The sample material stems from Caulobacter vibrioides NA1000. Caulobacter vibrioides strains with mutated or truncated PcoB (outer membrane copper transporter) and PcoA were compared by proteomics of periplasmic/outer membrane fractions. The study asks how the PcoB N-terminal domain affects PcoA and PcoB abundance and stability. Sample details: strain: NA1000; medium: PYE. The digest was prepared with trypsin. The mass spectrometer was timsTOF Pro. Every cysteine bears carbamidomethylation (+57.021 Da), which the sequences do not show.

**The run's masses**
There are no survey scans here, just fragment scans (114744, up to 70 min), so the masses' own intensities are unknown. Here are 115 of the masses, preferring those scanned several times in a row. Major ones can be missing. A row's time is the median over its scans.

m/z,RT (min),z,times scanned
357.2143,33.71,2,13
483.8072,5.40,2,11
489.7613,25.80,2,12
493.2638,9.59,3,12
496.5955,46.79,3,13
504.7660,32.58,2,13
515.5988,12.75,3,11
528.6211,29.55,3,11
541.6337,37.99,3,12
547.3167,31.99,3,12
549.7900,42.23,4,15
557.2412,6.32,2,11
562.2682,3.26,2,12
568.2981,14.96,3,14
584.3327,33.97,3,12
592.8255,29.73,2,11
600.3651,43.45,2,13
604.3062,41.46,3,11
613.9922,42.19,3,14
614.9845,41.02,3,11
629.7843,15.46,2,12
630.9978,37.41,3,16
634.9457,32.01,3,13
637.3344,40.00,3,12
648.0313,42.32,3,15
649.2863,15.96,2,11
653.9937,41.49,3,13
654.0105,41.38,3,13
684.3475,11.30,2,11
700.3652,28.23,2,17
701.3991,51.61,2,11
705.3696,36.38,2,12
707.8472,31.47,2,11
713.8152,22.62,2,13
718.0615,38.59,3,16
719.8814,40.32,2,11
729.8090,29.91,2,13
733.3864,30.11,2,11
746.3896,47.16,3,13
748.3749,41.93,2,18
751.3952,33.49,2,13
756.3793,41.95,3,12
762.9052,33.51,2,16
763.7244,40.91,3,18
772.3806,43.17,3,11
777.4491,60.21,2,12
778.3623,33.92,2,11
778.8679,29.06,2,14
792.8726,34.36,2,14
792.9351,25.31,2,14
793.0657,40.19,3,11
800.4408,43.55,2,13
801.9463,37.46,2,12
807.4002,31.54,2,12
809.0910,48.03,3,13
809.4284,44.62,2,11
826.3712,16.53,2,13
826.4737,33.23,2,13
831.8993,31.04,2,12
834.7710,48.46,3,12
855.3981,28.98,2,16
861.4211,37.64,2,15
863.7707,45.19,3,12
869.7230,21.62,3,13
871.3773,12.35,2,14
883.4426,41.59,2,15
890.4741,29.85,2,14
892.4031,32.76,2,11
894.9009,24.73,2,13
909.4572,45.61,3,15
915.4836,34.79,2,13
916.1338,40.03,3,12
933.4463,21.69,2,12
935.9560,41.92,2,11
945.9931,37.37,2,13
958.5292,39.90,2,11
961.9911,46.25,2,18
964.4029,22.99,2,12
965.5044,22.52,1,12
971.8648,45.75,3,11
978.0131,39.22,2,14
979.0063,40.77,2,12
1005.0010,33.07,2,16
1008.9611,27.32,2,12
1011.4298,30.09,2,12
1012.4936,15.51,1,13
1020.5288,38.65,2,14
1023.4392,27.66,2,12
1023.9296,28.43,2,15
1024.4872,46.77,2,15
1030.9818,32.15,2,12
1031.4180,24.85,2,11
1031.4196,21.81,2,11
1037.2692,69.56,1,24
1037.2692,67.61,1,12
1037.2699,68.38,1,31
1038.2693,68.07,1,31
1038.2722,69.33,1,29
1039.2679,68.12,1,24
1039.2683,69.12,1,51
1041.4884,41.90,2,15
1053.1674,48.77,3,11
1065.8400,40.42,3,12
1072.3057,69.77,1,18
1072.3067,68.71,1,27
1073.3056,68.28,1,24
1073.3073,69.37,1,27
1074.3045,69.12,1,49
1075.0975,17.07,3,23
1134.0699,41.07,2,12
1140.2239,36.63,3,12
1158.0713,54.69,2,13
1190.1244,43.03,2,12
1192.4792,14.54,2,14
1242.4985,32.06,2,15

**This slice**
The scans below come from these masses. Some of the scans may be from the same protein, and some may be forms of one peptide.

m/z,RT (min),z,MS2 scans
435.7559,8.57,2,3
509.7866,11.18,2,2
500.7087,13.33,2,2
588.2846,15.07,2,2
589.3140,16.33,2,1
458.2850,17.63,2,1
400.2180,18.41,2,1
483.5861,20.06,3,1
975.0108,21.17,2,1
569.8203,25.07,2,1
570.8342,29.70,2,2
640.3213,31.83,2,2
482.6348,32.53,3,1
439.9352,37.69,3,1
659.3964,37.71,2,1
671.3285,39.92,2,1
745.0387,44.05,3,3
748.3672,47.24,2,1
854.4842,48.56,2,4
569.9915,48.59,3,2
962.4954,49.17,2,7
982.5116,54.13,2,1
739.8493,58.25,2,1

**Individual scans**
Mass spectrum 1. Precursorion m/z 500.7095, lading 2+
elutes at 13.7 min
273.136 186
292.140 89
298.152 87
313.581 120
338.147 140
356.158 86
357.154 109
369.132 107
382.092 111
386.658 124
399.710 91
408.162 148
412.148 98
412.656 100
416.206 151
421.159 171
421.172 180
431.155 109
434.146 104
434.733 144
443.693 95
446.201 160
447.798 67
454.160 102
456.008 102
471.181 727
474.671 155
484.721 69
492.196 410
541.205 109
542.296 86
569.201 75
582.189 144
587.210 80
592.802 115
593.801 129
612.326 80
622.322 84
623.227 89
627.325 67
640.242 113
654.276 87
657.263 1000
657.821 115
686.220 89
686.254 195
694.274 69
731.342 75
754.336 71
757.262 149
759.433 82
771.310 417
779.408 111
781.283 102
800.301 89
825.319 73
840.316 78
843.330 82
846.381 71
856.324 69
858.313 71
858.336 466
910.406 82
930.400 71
What each peak is:
y3 356.16
y4 471.18
y5 657.26
y6 771.31
y7 858.34
y3-18 338.15
y7-18 840.32
y7-17^2 421.16
precursor-17^2 492.20
internal WDE 431.16
Leading candidate: AASNWDEAH (confident, 99%)

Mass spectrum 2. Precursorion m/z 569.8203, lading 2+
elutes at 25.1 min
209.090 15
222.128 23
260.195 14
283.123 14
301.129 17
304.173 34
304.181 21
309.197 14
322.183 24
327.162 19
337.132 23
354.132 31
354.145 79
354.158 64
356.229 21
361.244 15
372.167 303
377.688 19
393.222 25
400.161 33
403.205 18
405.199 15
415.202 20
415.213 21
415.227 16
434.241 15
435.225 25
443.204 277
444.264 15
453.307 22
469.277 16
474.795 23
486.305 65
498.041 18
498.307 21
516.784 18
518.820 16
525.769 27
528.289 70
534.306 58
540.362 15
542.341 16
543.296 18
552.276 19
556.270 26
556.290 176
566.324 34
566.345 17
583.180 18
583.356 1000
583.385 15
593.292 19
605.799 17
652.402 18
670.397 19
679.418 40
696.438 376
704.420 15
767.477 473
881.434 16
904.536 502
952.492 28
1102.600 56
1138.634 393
What each peak is:
y4 486.31
y5 583.36
y6 696.44
y7 767.48
y8 904.54
y9^2 534.31
b3 372.17
b4 443.20
b5 556.29
y4-17 469.28
y5-17 566.32
y6-17 679.42
y8-17^2 444.26
b3-18 354.16
a5 528.29
precursor 1138.63
internal YH 301.13
Leading candidate: AYHALPPLTR (confident, 99%)

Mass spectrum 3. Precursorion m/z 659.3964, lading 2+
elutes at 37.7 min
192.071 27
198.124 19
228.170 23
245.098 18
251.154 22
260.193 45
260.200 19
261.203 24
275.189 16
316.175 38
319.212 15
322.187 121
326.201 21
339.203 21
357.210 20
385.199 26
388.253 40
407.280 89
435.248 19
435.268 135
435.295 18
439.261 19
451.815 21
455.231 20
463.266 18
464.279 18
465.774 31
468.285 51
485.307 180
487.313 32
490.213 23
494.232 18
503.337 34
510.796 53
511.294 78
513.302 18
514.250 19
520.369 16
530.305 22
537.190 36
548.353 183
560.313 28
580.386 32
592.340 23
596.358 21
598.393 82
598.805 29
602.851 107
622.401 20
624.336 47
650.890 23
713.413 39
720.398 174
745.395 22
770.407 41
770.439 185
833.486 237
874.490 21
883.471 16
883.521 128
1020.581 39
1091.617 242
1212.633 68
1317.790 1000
What each peak is:
y2 260.20
y3 388.25
y4 485.31
y5 598.39
y6 713.41
y6^2 357.21
y7 770.44
y8 883.52
y9 1020.58
y9^2 510.80
y10 1091.62
y11^2 602.85
b4 435.27
b5 548.35
b7 720.40
b8 833.49
b9^2 465.77
y4-17 468.29
precursor-17^2 650.89
precursor 1317.79
internal LAH 322.19
internal IPQ 339.20
Leading candidate: LLAHIGDIPQLK (confident, 99%)

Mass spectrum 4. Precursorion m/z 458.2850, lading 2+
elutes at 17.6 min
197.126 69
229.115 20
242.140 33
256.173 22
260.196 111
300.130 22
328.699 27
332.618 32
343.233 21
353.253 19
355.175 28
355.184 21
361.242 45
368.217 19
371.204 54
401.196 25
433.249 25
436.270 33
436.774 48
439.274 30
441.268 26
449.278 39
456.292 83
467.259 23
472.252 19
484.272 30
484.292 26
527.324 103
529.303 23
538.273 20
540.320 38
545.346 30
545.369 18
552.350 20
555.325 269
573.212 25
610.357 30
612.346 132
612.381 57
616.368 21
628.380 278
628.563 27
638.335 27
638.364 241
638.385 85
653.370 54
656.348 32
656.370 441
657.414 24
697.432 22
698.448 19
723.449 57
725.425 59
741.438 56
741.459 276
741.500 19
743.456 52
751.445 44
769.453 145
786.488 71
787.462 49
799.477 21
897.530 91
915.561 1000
What each peak is:
y2 260.20
y3 361.24
y5 545.37
b2 256.17
b3 371.20
b4 484.29
b5 555.33
b6 656.37
b7 769.45
y3-18 343.23
y7-17 799.48
b4-17 467.26
b6-18 638.36
b7-18 751.45
a4 456.29
a6 628.38
a7 741.46
precursor-18^2 449.28
precursor 915.56
Leading candidate: VRDLATLK (confident, 99%)

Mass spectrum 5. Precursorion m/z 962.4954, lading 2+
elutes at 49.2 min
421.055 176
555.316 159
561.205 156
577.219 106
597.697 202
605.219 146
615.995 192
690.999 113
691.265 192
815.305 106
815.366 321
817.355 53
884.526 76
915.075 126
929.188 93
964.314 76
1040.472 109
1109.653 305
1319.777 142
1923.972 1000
What each peak is:
y8 884.53
y10 1109.65
y10^2 555.32
y12 1319.78
b5 605.22
b7 815.37
b9 1040.47
Leading candidate: LDCDTPLPQPLDALTVR (tentative, 60%); or other (tentative, 40%)

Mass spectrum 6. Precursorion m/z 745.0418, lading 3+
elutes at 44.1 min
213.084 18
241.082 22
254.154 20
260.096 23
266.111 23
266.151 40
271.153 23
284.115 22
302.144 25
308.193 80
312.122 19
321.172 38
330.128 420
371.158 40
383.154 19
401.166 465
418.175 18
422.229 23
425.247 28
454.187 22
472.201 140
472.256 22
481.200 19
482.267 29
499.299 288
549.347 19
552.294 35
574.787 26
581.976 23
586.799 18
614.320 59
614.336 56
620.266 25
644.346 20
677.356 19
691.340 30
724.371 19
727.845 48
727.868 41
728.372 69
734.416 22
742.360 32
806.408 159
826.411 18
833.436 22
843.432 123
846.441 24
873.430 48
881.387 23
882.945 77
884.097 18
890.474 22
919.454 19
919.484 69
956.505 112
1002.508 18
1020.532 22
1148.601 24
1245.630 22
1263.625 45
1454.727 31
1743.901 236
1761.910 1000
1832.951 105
What each peak is:
y5 499.30
y6 614.32
y8 843.43
y9 956.51
y11^2 586.80
y14 1454.73
y14^2 727.87
y17 1761.91
y18 1832.95
b3 330.13
b4 401.17
b5 472.20
y4-17 425.25
y5-17 482.27
y7-18 724.37
y8-17 826.41
y17-18 1743.90
b2-18 241.08
b3-18 312.12
b4-18 383.15
b5-18 454.19
internal APP 266.15
y14^2 M+1 728.37
Leading candidate: (ac)-TDAAAPPLPNASELTQDGPAVR (fairly confident, 90%)

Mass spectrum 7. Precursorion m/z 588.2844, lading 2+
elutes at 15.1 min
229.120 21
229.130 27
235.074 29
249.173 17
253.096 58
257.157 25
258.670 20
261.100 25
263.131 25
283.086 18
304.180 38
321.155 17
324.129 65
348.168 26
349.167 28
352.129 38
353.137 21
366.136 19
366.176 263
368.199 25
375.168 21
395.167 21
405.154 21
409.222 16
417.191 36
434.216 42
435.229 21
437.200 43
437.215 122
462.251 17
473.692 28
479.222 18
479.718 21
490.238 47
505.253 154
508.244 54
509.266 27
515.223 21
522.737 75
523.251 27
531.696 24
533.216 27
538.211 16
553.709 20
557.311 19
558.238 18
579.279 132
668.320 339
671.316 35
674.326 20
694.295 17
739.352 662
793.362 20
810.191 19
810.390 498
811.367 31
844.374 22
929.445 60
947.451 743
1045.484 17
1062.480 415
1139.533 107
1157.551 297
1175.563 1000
What each peak is:
y3 434.22
y4 505.25
y5 668.32
y6 739.35
y7 810.39
y8 947.45
y9 1062.48
b2 229.12
b3 366.18
b4 437.22
b5 508.24
b6 671.32
y2-17 257.16
y3-17 417.19
y7-17 793.36
y9-18^2 522.74
b3-18 348.17
b5-18 490.24
a4 409.22
precursor-18^2 579.28
precursor 1175.56
internal DHA 324.13
internal DHAA 395.17
Leading candidate: IDHAAYACVR (confident, 99%)

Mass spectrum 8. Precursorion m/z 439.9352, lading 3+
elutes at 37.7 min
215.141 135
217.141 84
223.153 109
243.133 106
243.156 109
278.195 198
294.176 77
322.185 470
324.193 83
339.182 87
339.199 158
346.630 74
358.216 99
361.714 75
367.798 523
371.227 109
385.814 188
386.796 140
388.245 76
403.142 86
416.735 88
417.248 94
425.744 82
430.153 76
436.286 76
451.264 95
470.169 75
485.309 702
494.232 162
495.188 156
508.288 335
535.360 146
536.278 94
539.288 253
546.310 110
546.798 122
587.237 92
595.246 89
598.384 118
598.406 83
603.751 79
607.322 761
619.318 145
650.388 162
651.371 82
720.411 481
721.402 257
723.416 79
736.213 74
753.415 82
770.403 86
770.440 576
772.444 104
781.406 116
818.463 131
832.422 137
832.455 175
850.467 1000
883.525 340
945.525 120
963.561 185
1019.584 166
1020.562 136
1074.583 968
Same neutral mass as scan 3, in a different charge state and at about the same time. Recurring here: scan 3's b7, y4, y5, y7 and y8.
What each peak is:
y4 485.31
y4^2 243.16
y5 598.38
y7 770.44
y8 883.53
y10^2 546.31
b7 720.41
b8^2 417.25
y3-17 371.23
y7-17 753.42
y10-17 1074.58
internal LAH 322.19
Leading candidate: LLAHIGDIPQLK (fairly confident, 90%)

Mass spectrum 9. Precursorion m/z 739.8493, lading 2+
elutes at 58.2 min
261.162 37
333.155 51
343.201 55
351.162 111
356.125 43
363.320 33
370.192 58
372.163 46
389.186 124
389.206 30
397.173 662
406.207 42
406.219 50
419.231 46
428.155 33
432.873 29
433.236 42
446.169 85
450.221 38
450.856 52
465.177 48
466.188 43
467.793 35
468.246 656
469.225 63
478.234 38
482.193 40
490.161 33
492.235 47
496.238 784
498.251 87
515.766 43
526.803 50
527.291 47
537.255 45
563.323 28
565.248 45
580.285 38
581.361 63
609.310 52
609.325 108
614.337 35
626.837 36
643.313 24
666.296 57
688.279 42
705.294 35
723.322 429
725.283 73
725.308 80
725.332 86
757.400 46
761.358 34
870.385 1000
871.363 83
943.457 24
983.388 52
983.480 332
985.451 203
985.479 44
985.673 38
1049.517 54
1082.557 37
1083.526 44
What each peak is:
y3 406.21
y4 537.26
y5 666.30
y6 723.32
y7 870.39
y8 983.48
y8^2 492.24
y9 1082.56
b4 397.17
b5 496.24
b6 609.33
y3-17 389.19
y6-18 705.29
b5-18 478.23
a5 468.25
internal LF 261.16
internal GEMQ 446.17
Leading candidate: (pyro)-QIGDVLFGEMQMK (confident, 99%)

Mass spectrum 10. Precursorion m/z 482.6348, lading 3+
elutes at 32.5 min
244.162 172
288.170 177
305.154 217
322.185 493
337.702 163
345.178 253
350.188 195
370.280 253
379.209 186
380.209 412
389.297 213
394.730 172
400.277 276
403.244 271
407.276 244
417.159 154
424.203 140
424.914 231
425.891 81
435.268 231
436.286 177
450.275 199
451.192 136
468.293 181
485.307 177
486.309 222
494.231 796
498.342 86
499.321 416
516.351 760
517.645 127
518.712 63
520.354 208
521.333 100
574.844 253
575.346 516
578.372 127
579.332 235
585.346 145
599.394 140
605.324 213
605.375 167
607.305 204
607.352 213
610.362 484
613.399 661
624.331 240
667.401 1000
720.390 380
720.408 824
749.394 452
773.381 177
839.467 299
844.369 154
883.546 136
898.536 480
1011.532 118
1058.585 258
Against scan 8, this peptide measures about 128.10 Da heavier. The peaks in common include that scan's b7. Moved by the same mass, divided by the ion's charge: scan 8's y4 to 613.40 (y5 here), y7 to 898.54 (y8 here), y10^2 to 610.36 (y11^2 here).
What each peak is:
y4 516.35
y5 613.40
y8 898.54
y10^2 574.84
y11^2 610.36
b4 435.27
b6 605.38
b7 720.41
b10 1058.59
y3-18 370.28
y4-18 498.34
y4-17 499.32
a4 407.28
internal LAH 322.19
internal AHIG 379.21
Leading candidate: LLAHIGDIPQLKK (confident, 99%)

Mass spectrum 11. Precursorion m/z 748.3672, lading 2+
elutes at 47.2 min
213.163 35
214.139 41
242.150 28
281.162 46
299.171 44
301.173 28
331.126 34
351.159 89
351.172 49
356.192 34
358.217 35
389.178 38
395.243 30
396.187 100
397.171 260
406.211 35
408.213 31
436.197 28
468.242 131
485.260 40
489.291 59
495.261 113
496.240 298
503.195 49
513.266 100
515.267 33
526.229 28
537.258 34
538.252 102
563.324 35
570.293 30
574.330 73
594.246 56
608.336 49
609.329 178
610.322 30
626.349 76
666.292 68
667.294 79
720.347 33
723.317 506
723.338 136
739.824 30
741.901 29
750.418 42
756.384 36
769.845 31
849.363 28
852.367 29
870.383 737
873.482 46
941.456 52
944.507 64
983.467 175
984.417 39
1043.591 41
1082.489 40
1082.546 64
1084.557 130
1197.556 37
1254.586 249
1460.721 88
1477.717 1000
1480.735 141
Compared with scan 9, the neutral mass is about 17.04 Da heavier. Shared peaks include that scan's y3, y5, y6, y7 and y8. Shifted by that mass: that scan's b5 to 513.27, b6 to 626.35.
What each peak is:
y3 406.21
y5 666.29
y6 723.32
y7 870.38
y8 983.47
y10 1197.56
y11 1254.59
b2 242.15
b3 299.17
b5 513.27
b6 626.35
y7-18 852.37
b3-18 281.16
b4-18 396.19
b4-17 397.17
b5-18 495.26
b5-17 496.24
b6-18 608.34
b6-17 609.33
Leading candidate: QIGDVLFGEMQMK (confident, 99%)

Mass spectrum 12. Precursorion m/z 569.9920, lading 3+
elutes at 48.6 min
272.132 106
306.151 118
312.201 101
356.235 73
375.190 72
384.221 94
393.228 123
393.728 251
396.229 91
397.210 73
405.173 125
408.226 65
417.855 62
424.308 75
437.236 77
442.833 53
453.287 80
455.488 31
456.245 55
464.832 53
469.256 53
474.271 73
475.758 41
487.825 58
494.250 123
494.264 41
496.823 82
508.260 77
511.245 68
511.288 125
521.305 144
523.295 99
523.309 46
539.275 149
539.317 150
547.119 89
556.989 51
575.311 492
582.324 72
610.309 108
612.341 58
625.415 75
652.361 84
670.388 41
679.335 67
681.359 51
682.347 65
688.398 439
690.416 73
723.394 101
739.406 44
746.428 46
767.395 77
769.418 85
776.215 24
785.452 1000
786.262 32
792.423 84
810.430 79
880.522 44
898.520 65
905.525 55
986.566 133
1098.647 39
What each peak is:
y3 375.19
y4 474.27
y5 575.31
y6 688.40
y7 785.45
y7^2 393.23
y8 898.52
y10 1098.65
y13^2 670.39
b6 539.28
b7 610.31
b8 723.39
b9 810.43
y4-18 456.25
y7-18^2 384.22
y8-18 880.52
b9-18 792.42
b10-18 905.53
a7 582.32
internal PAVALS 539.32
Leading candidate: AAEPAVALSIPLTVEAR (confident, 99%)

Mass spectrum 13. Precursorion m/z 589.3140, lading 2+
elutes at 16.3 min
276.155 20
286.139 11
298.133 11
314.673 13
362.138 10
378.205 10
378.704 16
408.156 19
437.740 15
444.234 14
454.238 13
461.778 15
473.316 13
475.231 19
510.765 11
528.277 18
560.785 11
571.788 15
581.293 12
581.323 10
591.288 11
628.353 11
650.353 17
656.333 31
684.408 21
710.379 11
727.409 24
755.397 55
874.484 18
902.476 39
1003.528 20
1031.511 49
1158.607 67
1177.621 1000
What each peak is:
y2 276.16
y5 650.35
b4 528.28
b5 656.33
b6 755.40
b6^2 378.21
b7 902.48
b8 1031.51
a6 727.41
precursor 1177.62
Leading candidate: IEREQVFEK (fairly confident, 90%)

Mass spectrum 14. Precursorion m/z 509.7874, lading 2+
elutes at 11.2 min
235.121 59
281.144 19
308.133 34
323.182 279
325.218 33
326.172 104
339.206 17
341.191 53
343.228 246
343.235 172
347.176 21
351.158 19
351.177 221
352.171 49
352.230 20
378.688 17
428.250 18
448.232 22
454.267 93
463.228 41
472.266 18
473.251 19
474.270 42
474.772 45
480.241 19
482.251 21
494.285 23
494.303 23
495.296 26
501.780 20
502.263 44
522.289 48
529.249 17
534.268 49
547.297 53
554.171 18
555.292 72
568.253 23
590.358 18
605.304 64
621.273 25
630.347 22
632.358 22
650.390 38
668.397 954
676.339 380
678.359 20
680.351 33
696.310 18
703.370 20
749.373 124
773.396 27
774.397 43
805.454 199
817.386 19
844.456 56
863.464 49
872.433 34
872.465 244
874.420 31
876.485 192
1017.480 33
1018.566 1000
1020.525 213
What each peak is:
y3 343.24
y6 668.40
y7 805.45
y8 876.49
y9^2 474.27
b4 351.18
b5 448.23
b6 547.30
b7 676.34
b8 773.40
b9 872.47
y4-18 454.27
y6-18 650.39
a4 323.18
precursor 1018.57
internal PVE 326.17
internal HPVE 463.23
internal PVEPV 522.29
y9^2 M+1 474.77
Leading candidate: AAAHPVEPVK (confident, 99%)

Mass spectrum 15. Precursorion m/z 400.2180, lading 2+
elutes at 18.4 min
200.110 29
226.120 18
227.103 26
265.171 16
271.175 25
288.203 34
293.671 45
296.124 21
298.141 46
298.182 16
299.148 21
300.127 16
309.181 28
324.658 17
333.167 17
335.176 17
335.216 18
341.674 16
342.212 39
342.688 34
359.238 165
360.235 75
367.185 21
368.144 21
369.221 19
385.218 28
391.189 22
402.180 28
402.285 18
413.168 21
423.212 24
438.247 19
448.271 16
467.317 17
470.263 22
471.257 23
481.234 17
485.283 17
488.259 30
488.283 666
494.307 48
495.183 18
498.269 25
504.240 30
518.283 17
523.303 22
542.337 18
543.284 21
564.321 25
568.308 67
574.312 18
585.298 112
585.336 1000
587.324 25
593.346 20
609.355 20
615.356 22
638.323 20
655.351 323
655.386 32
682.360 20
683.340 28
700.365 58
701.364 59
What each peak is:
y2 288.20
y3 359.24
y4 488.28
y5 585.34
y6 700.37
y2-17 271.18
y3-17 342.21
y4-17 471.26
y5-17 568.31
y6-17 683.34
internal PE 227.10
internal PEA 298.14
internal DPEA 413.17
Leading candidate: VDPEALR (confident, 99%)

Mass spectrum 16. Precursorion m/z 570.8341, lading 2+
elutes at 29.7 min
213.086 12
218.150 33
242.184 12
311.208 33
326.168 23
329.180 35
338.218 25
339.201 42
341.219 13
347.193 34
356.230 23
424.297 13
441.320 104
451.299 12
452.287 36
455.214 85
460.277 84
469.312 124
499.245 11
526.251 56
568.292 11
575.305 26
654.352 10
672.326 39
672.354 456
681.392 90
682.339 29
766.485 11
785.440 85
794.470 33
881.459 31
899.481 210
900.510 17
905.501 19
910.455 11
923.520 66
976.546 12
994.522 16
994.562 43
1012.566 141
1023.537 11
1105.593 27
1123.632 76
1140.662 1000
What each peak is:
y2 218.15
y3 347.19
y4 460.28
y5 575.31
y6 672.35
y7 785.44
y8 899.48
y9 1012.57
b2 242.18
b3 356.23
b4 469.31
b6 681.39
b7 794.47
b8 923.52
b9 994.56
y3-18 329.18
y6-18 654.35
y8-18 881.46
b3-18 338.22
b3-17 339.20
b4-18 451.30
b4-17 452.29
b8-18 905.50
b9-18 976.55
a4 441.32
a7 766.49
precursor 1140.66
internal PD 213.09
internal INI 341.22
internal PDIE 455.21
internal PDIEA 526.25
Leading candidate: KINIPDIEAK (confident, 99%)

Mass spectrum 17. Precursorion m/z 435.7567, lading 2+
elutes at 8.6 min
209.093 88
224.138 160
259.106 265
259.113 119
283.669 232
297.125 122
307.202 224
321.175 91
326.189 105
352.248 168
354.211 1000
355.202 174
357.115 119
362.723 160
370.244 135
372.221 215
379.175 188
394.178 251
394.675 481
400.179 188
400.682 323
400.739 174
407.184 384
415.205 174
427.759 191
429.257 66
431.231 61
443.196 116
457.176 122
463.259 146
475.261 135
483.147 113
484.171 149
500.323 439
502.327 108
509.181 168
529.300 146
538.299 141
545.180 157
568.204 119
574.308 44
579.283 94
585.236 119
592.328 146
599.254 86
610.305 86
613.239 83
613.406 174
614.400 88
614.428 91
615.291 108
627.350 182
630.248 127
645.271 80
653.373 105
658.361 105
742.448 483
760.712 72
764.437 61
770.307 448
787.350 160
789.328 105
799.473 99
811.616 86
What each peak is:
y3 372.22
y4 500.32
y5 613.41
y6 742.45
y7 799.47
b6 627.35
y3-17 355.20
y6-18^2 362.72
Leading candidate: AGEIKQPK (confident, 99%)

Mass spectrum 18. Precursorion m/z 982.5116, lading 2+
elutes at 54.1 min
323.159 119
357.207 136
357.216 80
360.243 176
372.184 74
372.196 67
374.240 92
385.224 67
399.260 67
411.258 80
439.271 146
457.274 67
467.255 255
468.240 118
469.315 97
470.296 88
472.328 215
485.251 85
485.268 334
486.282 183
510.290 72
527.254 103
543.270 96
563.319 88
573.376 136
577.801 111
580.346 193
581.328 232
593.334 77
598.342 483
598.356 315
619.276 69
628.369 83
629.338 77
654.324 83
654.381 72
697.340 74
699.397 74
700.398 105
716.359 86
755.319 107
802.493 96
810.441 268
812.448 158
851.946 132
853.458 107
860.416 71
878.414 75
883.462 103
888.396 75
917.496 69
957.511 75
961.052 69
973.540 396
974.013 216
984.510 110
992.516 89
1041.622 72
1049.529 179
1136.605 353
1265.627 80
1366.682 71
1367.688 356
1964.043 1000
What each peak is:
y4 472.33
y5 573.38
y9 973.54
y10 1136.61
y11 1265.63
y12 1366.68
b4 372.18
b5 485.27
b6 598.36
b7 699.40
y15-18^2 851.95
b5-18 467.26
b5-17 468.24
b6-18 580.35
b6-17 581.33
b8-18 810.44
a5 457.27
precursor-17^2 974.01
precursor 1964.04
internal TLLA 399.26
Leading candidate: TAAQLITEYGDLDTLLAR (fairly confident, 90%)

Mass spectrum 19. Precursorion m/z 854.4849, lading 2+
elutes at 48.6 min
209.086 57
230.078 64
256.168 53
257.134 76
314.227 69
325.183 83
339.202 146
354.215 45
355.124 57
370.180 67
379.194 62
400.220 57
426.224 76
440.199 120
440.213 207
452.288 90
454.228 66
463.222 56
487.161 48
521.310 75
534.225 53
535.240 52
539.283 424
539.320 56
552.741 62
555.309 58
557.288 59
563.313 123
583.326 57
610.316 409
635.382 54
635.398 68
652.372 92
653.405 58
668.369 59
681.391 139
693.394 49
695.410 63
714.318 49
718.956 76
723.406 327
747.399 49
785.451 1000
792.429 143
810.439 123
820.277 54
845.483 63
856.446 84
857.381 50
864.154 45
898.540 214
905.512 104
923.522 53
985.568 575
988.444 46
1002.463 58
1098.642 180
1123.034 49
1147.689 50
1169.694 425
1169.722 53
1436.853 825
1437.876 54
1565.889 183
Same neutral mass as scan 12, in a different charge state and at about the same time. The peaks in common include scan 12's b6, b7, b8, b9, y7, y8 and y10.
What each peak is:
y7 785.45
y8 898.54
y9 985.57
y10 1098.64
y11 1169.69
y14 1436.85
y15 1565.89
b5 440.21
b6 539.28
b7 610.32
b8 723.41
b9 810.44
b10 923.52
b9-18 792.43
b10-18 905.51
a8 695.41
precursor-18^2 845.48
internal PAVA 339.20
internal PAVAL 452.29
internal PAVALS 539.32
Leading candidate: AAEPAVALSIPLTVEAR (confident, 99%)

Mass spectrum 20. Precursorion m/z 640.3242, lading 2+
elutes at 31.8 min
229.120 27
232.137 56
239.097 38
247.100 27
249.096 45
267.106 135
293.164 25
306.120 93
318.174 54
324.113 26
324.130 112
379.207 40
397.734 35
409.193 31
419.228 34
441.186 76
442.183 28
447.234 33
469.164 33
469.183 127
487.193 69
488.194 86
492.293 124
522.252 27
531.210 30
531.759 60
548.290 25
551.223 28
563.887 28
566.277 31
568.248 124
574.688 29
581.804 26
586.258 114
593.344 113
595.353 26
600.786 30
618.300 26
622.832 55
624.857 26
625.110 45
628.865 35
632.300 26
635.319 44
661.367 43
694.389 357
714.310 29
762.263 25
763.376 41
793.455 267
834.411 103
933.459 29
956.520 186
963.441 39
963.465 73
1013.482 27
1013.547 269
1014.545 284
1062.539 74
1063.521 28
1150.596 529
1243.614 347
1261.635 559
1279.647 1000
What each peak is:
y2 232.14
y3 379.21
y4 492.29
y5 593.34
y6 694.39
y7 793.46
y8 956.52
y9 1013.55
y10 1150.60
b2 267.11
b3 324.13
b4 487.19
b5 586.26
b2-18 249.10
b3-18 306.12
b4-18 469.18
b5-18 568.25
precursor 1279.65
internal TIFG 419.23
y9 M+1 1014.55
Leading candidate: EHGYVTTIFGR (confident, 99%)

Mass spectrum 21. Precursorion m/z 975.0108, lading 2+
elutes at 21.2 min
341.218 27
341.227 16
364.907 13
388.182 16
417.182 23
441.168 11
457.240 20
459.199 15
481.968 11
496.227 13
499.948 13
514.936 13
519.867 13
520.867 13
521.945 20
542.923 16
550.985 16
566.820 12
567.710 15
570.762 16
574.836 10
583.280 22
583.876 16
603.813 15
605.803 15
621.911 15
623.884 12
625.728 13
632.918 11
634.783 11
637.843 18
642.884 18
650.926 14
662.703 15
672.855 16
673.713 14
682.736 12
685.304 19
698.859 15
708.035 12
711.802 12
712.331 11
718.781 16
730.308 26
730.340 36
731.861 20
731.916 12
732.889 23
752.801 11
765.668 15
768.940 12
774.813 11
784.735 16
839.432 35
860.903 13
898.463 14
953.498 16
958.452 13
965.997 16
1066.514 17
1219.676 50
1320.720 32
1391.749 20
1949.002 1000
What each peak is:
y3 341.22
y12 1219.68
y13 1320.72
y14 1391.75
y15^2 731.92
b9 730.34
b9-18 712.33
precursor-18^2 966.00
precursor 1949.00
Leading candidate: VGDGSAAATPGTLDRPAAPPK (fairly confident, 90%)

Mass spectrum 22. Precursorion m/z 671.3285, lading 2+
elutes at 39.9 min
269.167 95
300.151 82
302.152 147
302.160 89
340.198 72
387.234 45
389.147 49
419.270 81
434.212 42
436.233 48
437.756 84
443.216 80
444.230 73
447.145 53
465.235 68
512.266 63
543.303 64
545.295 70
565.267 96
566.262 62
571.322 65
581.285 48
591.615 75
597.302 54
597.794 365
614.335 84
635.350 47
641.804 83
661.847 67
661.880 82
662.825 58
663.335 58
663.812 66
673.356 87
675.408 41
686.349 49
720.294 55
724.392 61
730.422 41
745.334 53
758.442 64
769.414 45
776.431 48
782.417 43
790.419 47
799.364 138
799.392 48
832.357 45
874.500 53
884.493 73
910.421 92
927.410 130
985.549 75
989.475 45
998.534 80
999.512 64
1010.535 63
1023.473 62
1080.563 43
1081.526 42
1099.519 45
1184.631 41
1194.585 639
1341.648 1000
What each peak is:
y5 565.27
y7 799.36
y8 927.41
y11 1194.59
y11^2 597.79
b3 302.15
b5 543.30
b6 614.34
b9 1023.47
b6-17 597.30
precursor-17^2 662.83
precursor 1341.65
Leading candidate: FPGIQAYMDATK (confident, 99%)

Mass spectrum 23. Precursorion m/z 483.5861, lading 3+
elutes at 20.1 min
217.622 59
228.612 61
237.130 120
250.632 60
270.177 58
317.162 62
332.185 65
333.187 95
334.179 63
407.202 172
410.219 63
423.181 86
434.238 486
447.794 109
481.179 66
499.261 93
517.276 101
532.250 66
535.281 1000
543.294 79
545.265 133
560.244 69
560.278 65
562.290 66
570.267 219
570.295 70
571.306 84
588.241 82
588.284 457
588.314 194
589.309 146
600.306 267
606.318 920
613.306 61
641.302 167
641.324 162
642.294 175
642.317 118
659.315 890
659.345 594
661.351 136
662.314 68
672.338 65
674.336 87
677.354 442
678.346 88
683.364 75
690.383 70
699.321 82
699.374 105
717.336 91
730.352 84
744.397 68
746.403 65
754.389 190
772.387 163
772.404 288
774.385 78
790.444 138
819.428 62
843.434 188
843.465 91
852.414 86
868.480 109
What each peak is:
y3 333.19
y4 434.24
y4^2 217.62
y5 535.28
y6 606.32
y7 677.35
y8 790.44
b2 237.13
b5 588.28
b6 659.32
b7 772.40
b8 843.43
y5-18 517.28
y6-18 588.31
y7-18 659.35
y9-18 843.47
b4-18 407.20
b5-18 570.27
b6-18 641.30
b7-18 754.39
b10-18^2 499.26
b12-18^2 600.31
Leading candidate: VHTSYALAATTTGR (confident, 98%)

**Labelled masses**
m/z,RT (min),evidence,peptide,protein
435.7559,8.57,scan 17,AGEIKQPK,polA
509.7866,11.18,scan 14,AAAHPVEPVK,polA
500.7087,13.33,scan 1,AASNWDEAH,polA
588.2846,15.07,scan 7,IDHAAYACVR,polA
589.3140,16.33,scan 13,IEREQVFEK,polA
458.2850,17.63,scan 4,VRDLATLK,polA
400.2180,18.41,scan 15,VDPEALR,polA
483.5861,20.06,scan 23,VHTSYALAATTTGR,polA
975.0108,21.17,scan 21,VGDGSAAATPGTLDRPAAPPK,polA
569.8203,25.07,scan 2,AYHALPPLTR,polA
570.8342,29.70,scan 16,KINIPDIEAK,polA
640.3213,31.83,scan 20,EHGYVTTIFGR,polA
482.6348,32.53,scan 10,LLAHIGDIPQLKK,polA
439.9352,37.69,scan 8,LLAHIGDIPQLK,polA
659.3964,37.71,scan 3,LLAHIGDIPQLK,polA
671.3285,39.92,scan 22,FPGIQAYMDATK,polA
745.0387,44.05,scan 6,(ac)-TDAAAPPLPNASELTQDGPAVR,polA
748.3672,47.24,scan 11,QIGDVLFGEMQMK,polA
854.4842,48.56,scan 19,AAEPAVALSIPLTVEAR,polA
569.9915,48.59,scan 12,AAEPAVALSIPLTVEAR,polA
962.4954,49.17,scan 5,LDCDTPLPQPLDALTVR (uncertain),"polA, if the peptide is right"
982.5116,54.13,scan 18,TAAQLITEYGDLDTLLAR,polA
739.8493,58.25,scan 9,(pyro)-QIGDVLFGEMQMK,polA

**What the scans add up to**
- Scans 1, 2, 3, 4, 6, 7, 8, 9, 10, 11, 12, 13, 14, 15, 16, 17, 18, 19, 20, 21, 22 and 23: 19 peptides of DNA polymerase I (polA, A0A0H3CCK5). These scans cover residues 2-23, 36-45, 179-187, 219-244, 304-324, 339-364, 578-584, 616-628, 686-699, 744-756, 826-837, 842-862 and 938-963 of its 963 residues. Scan 5 may belong here too.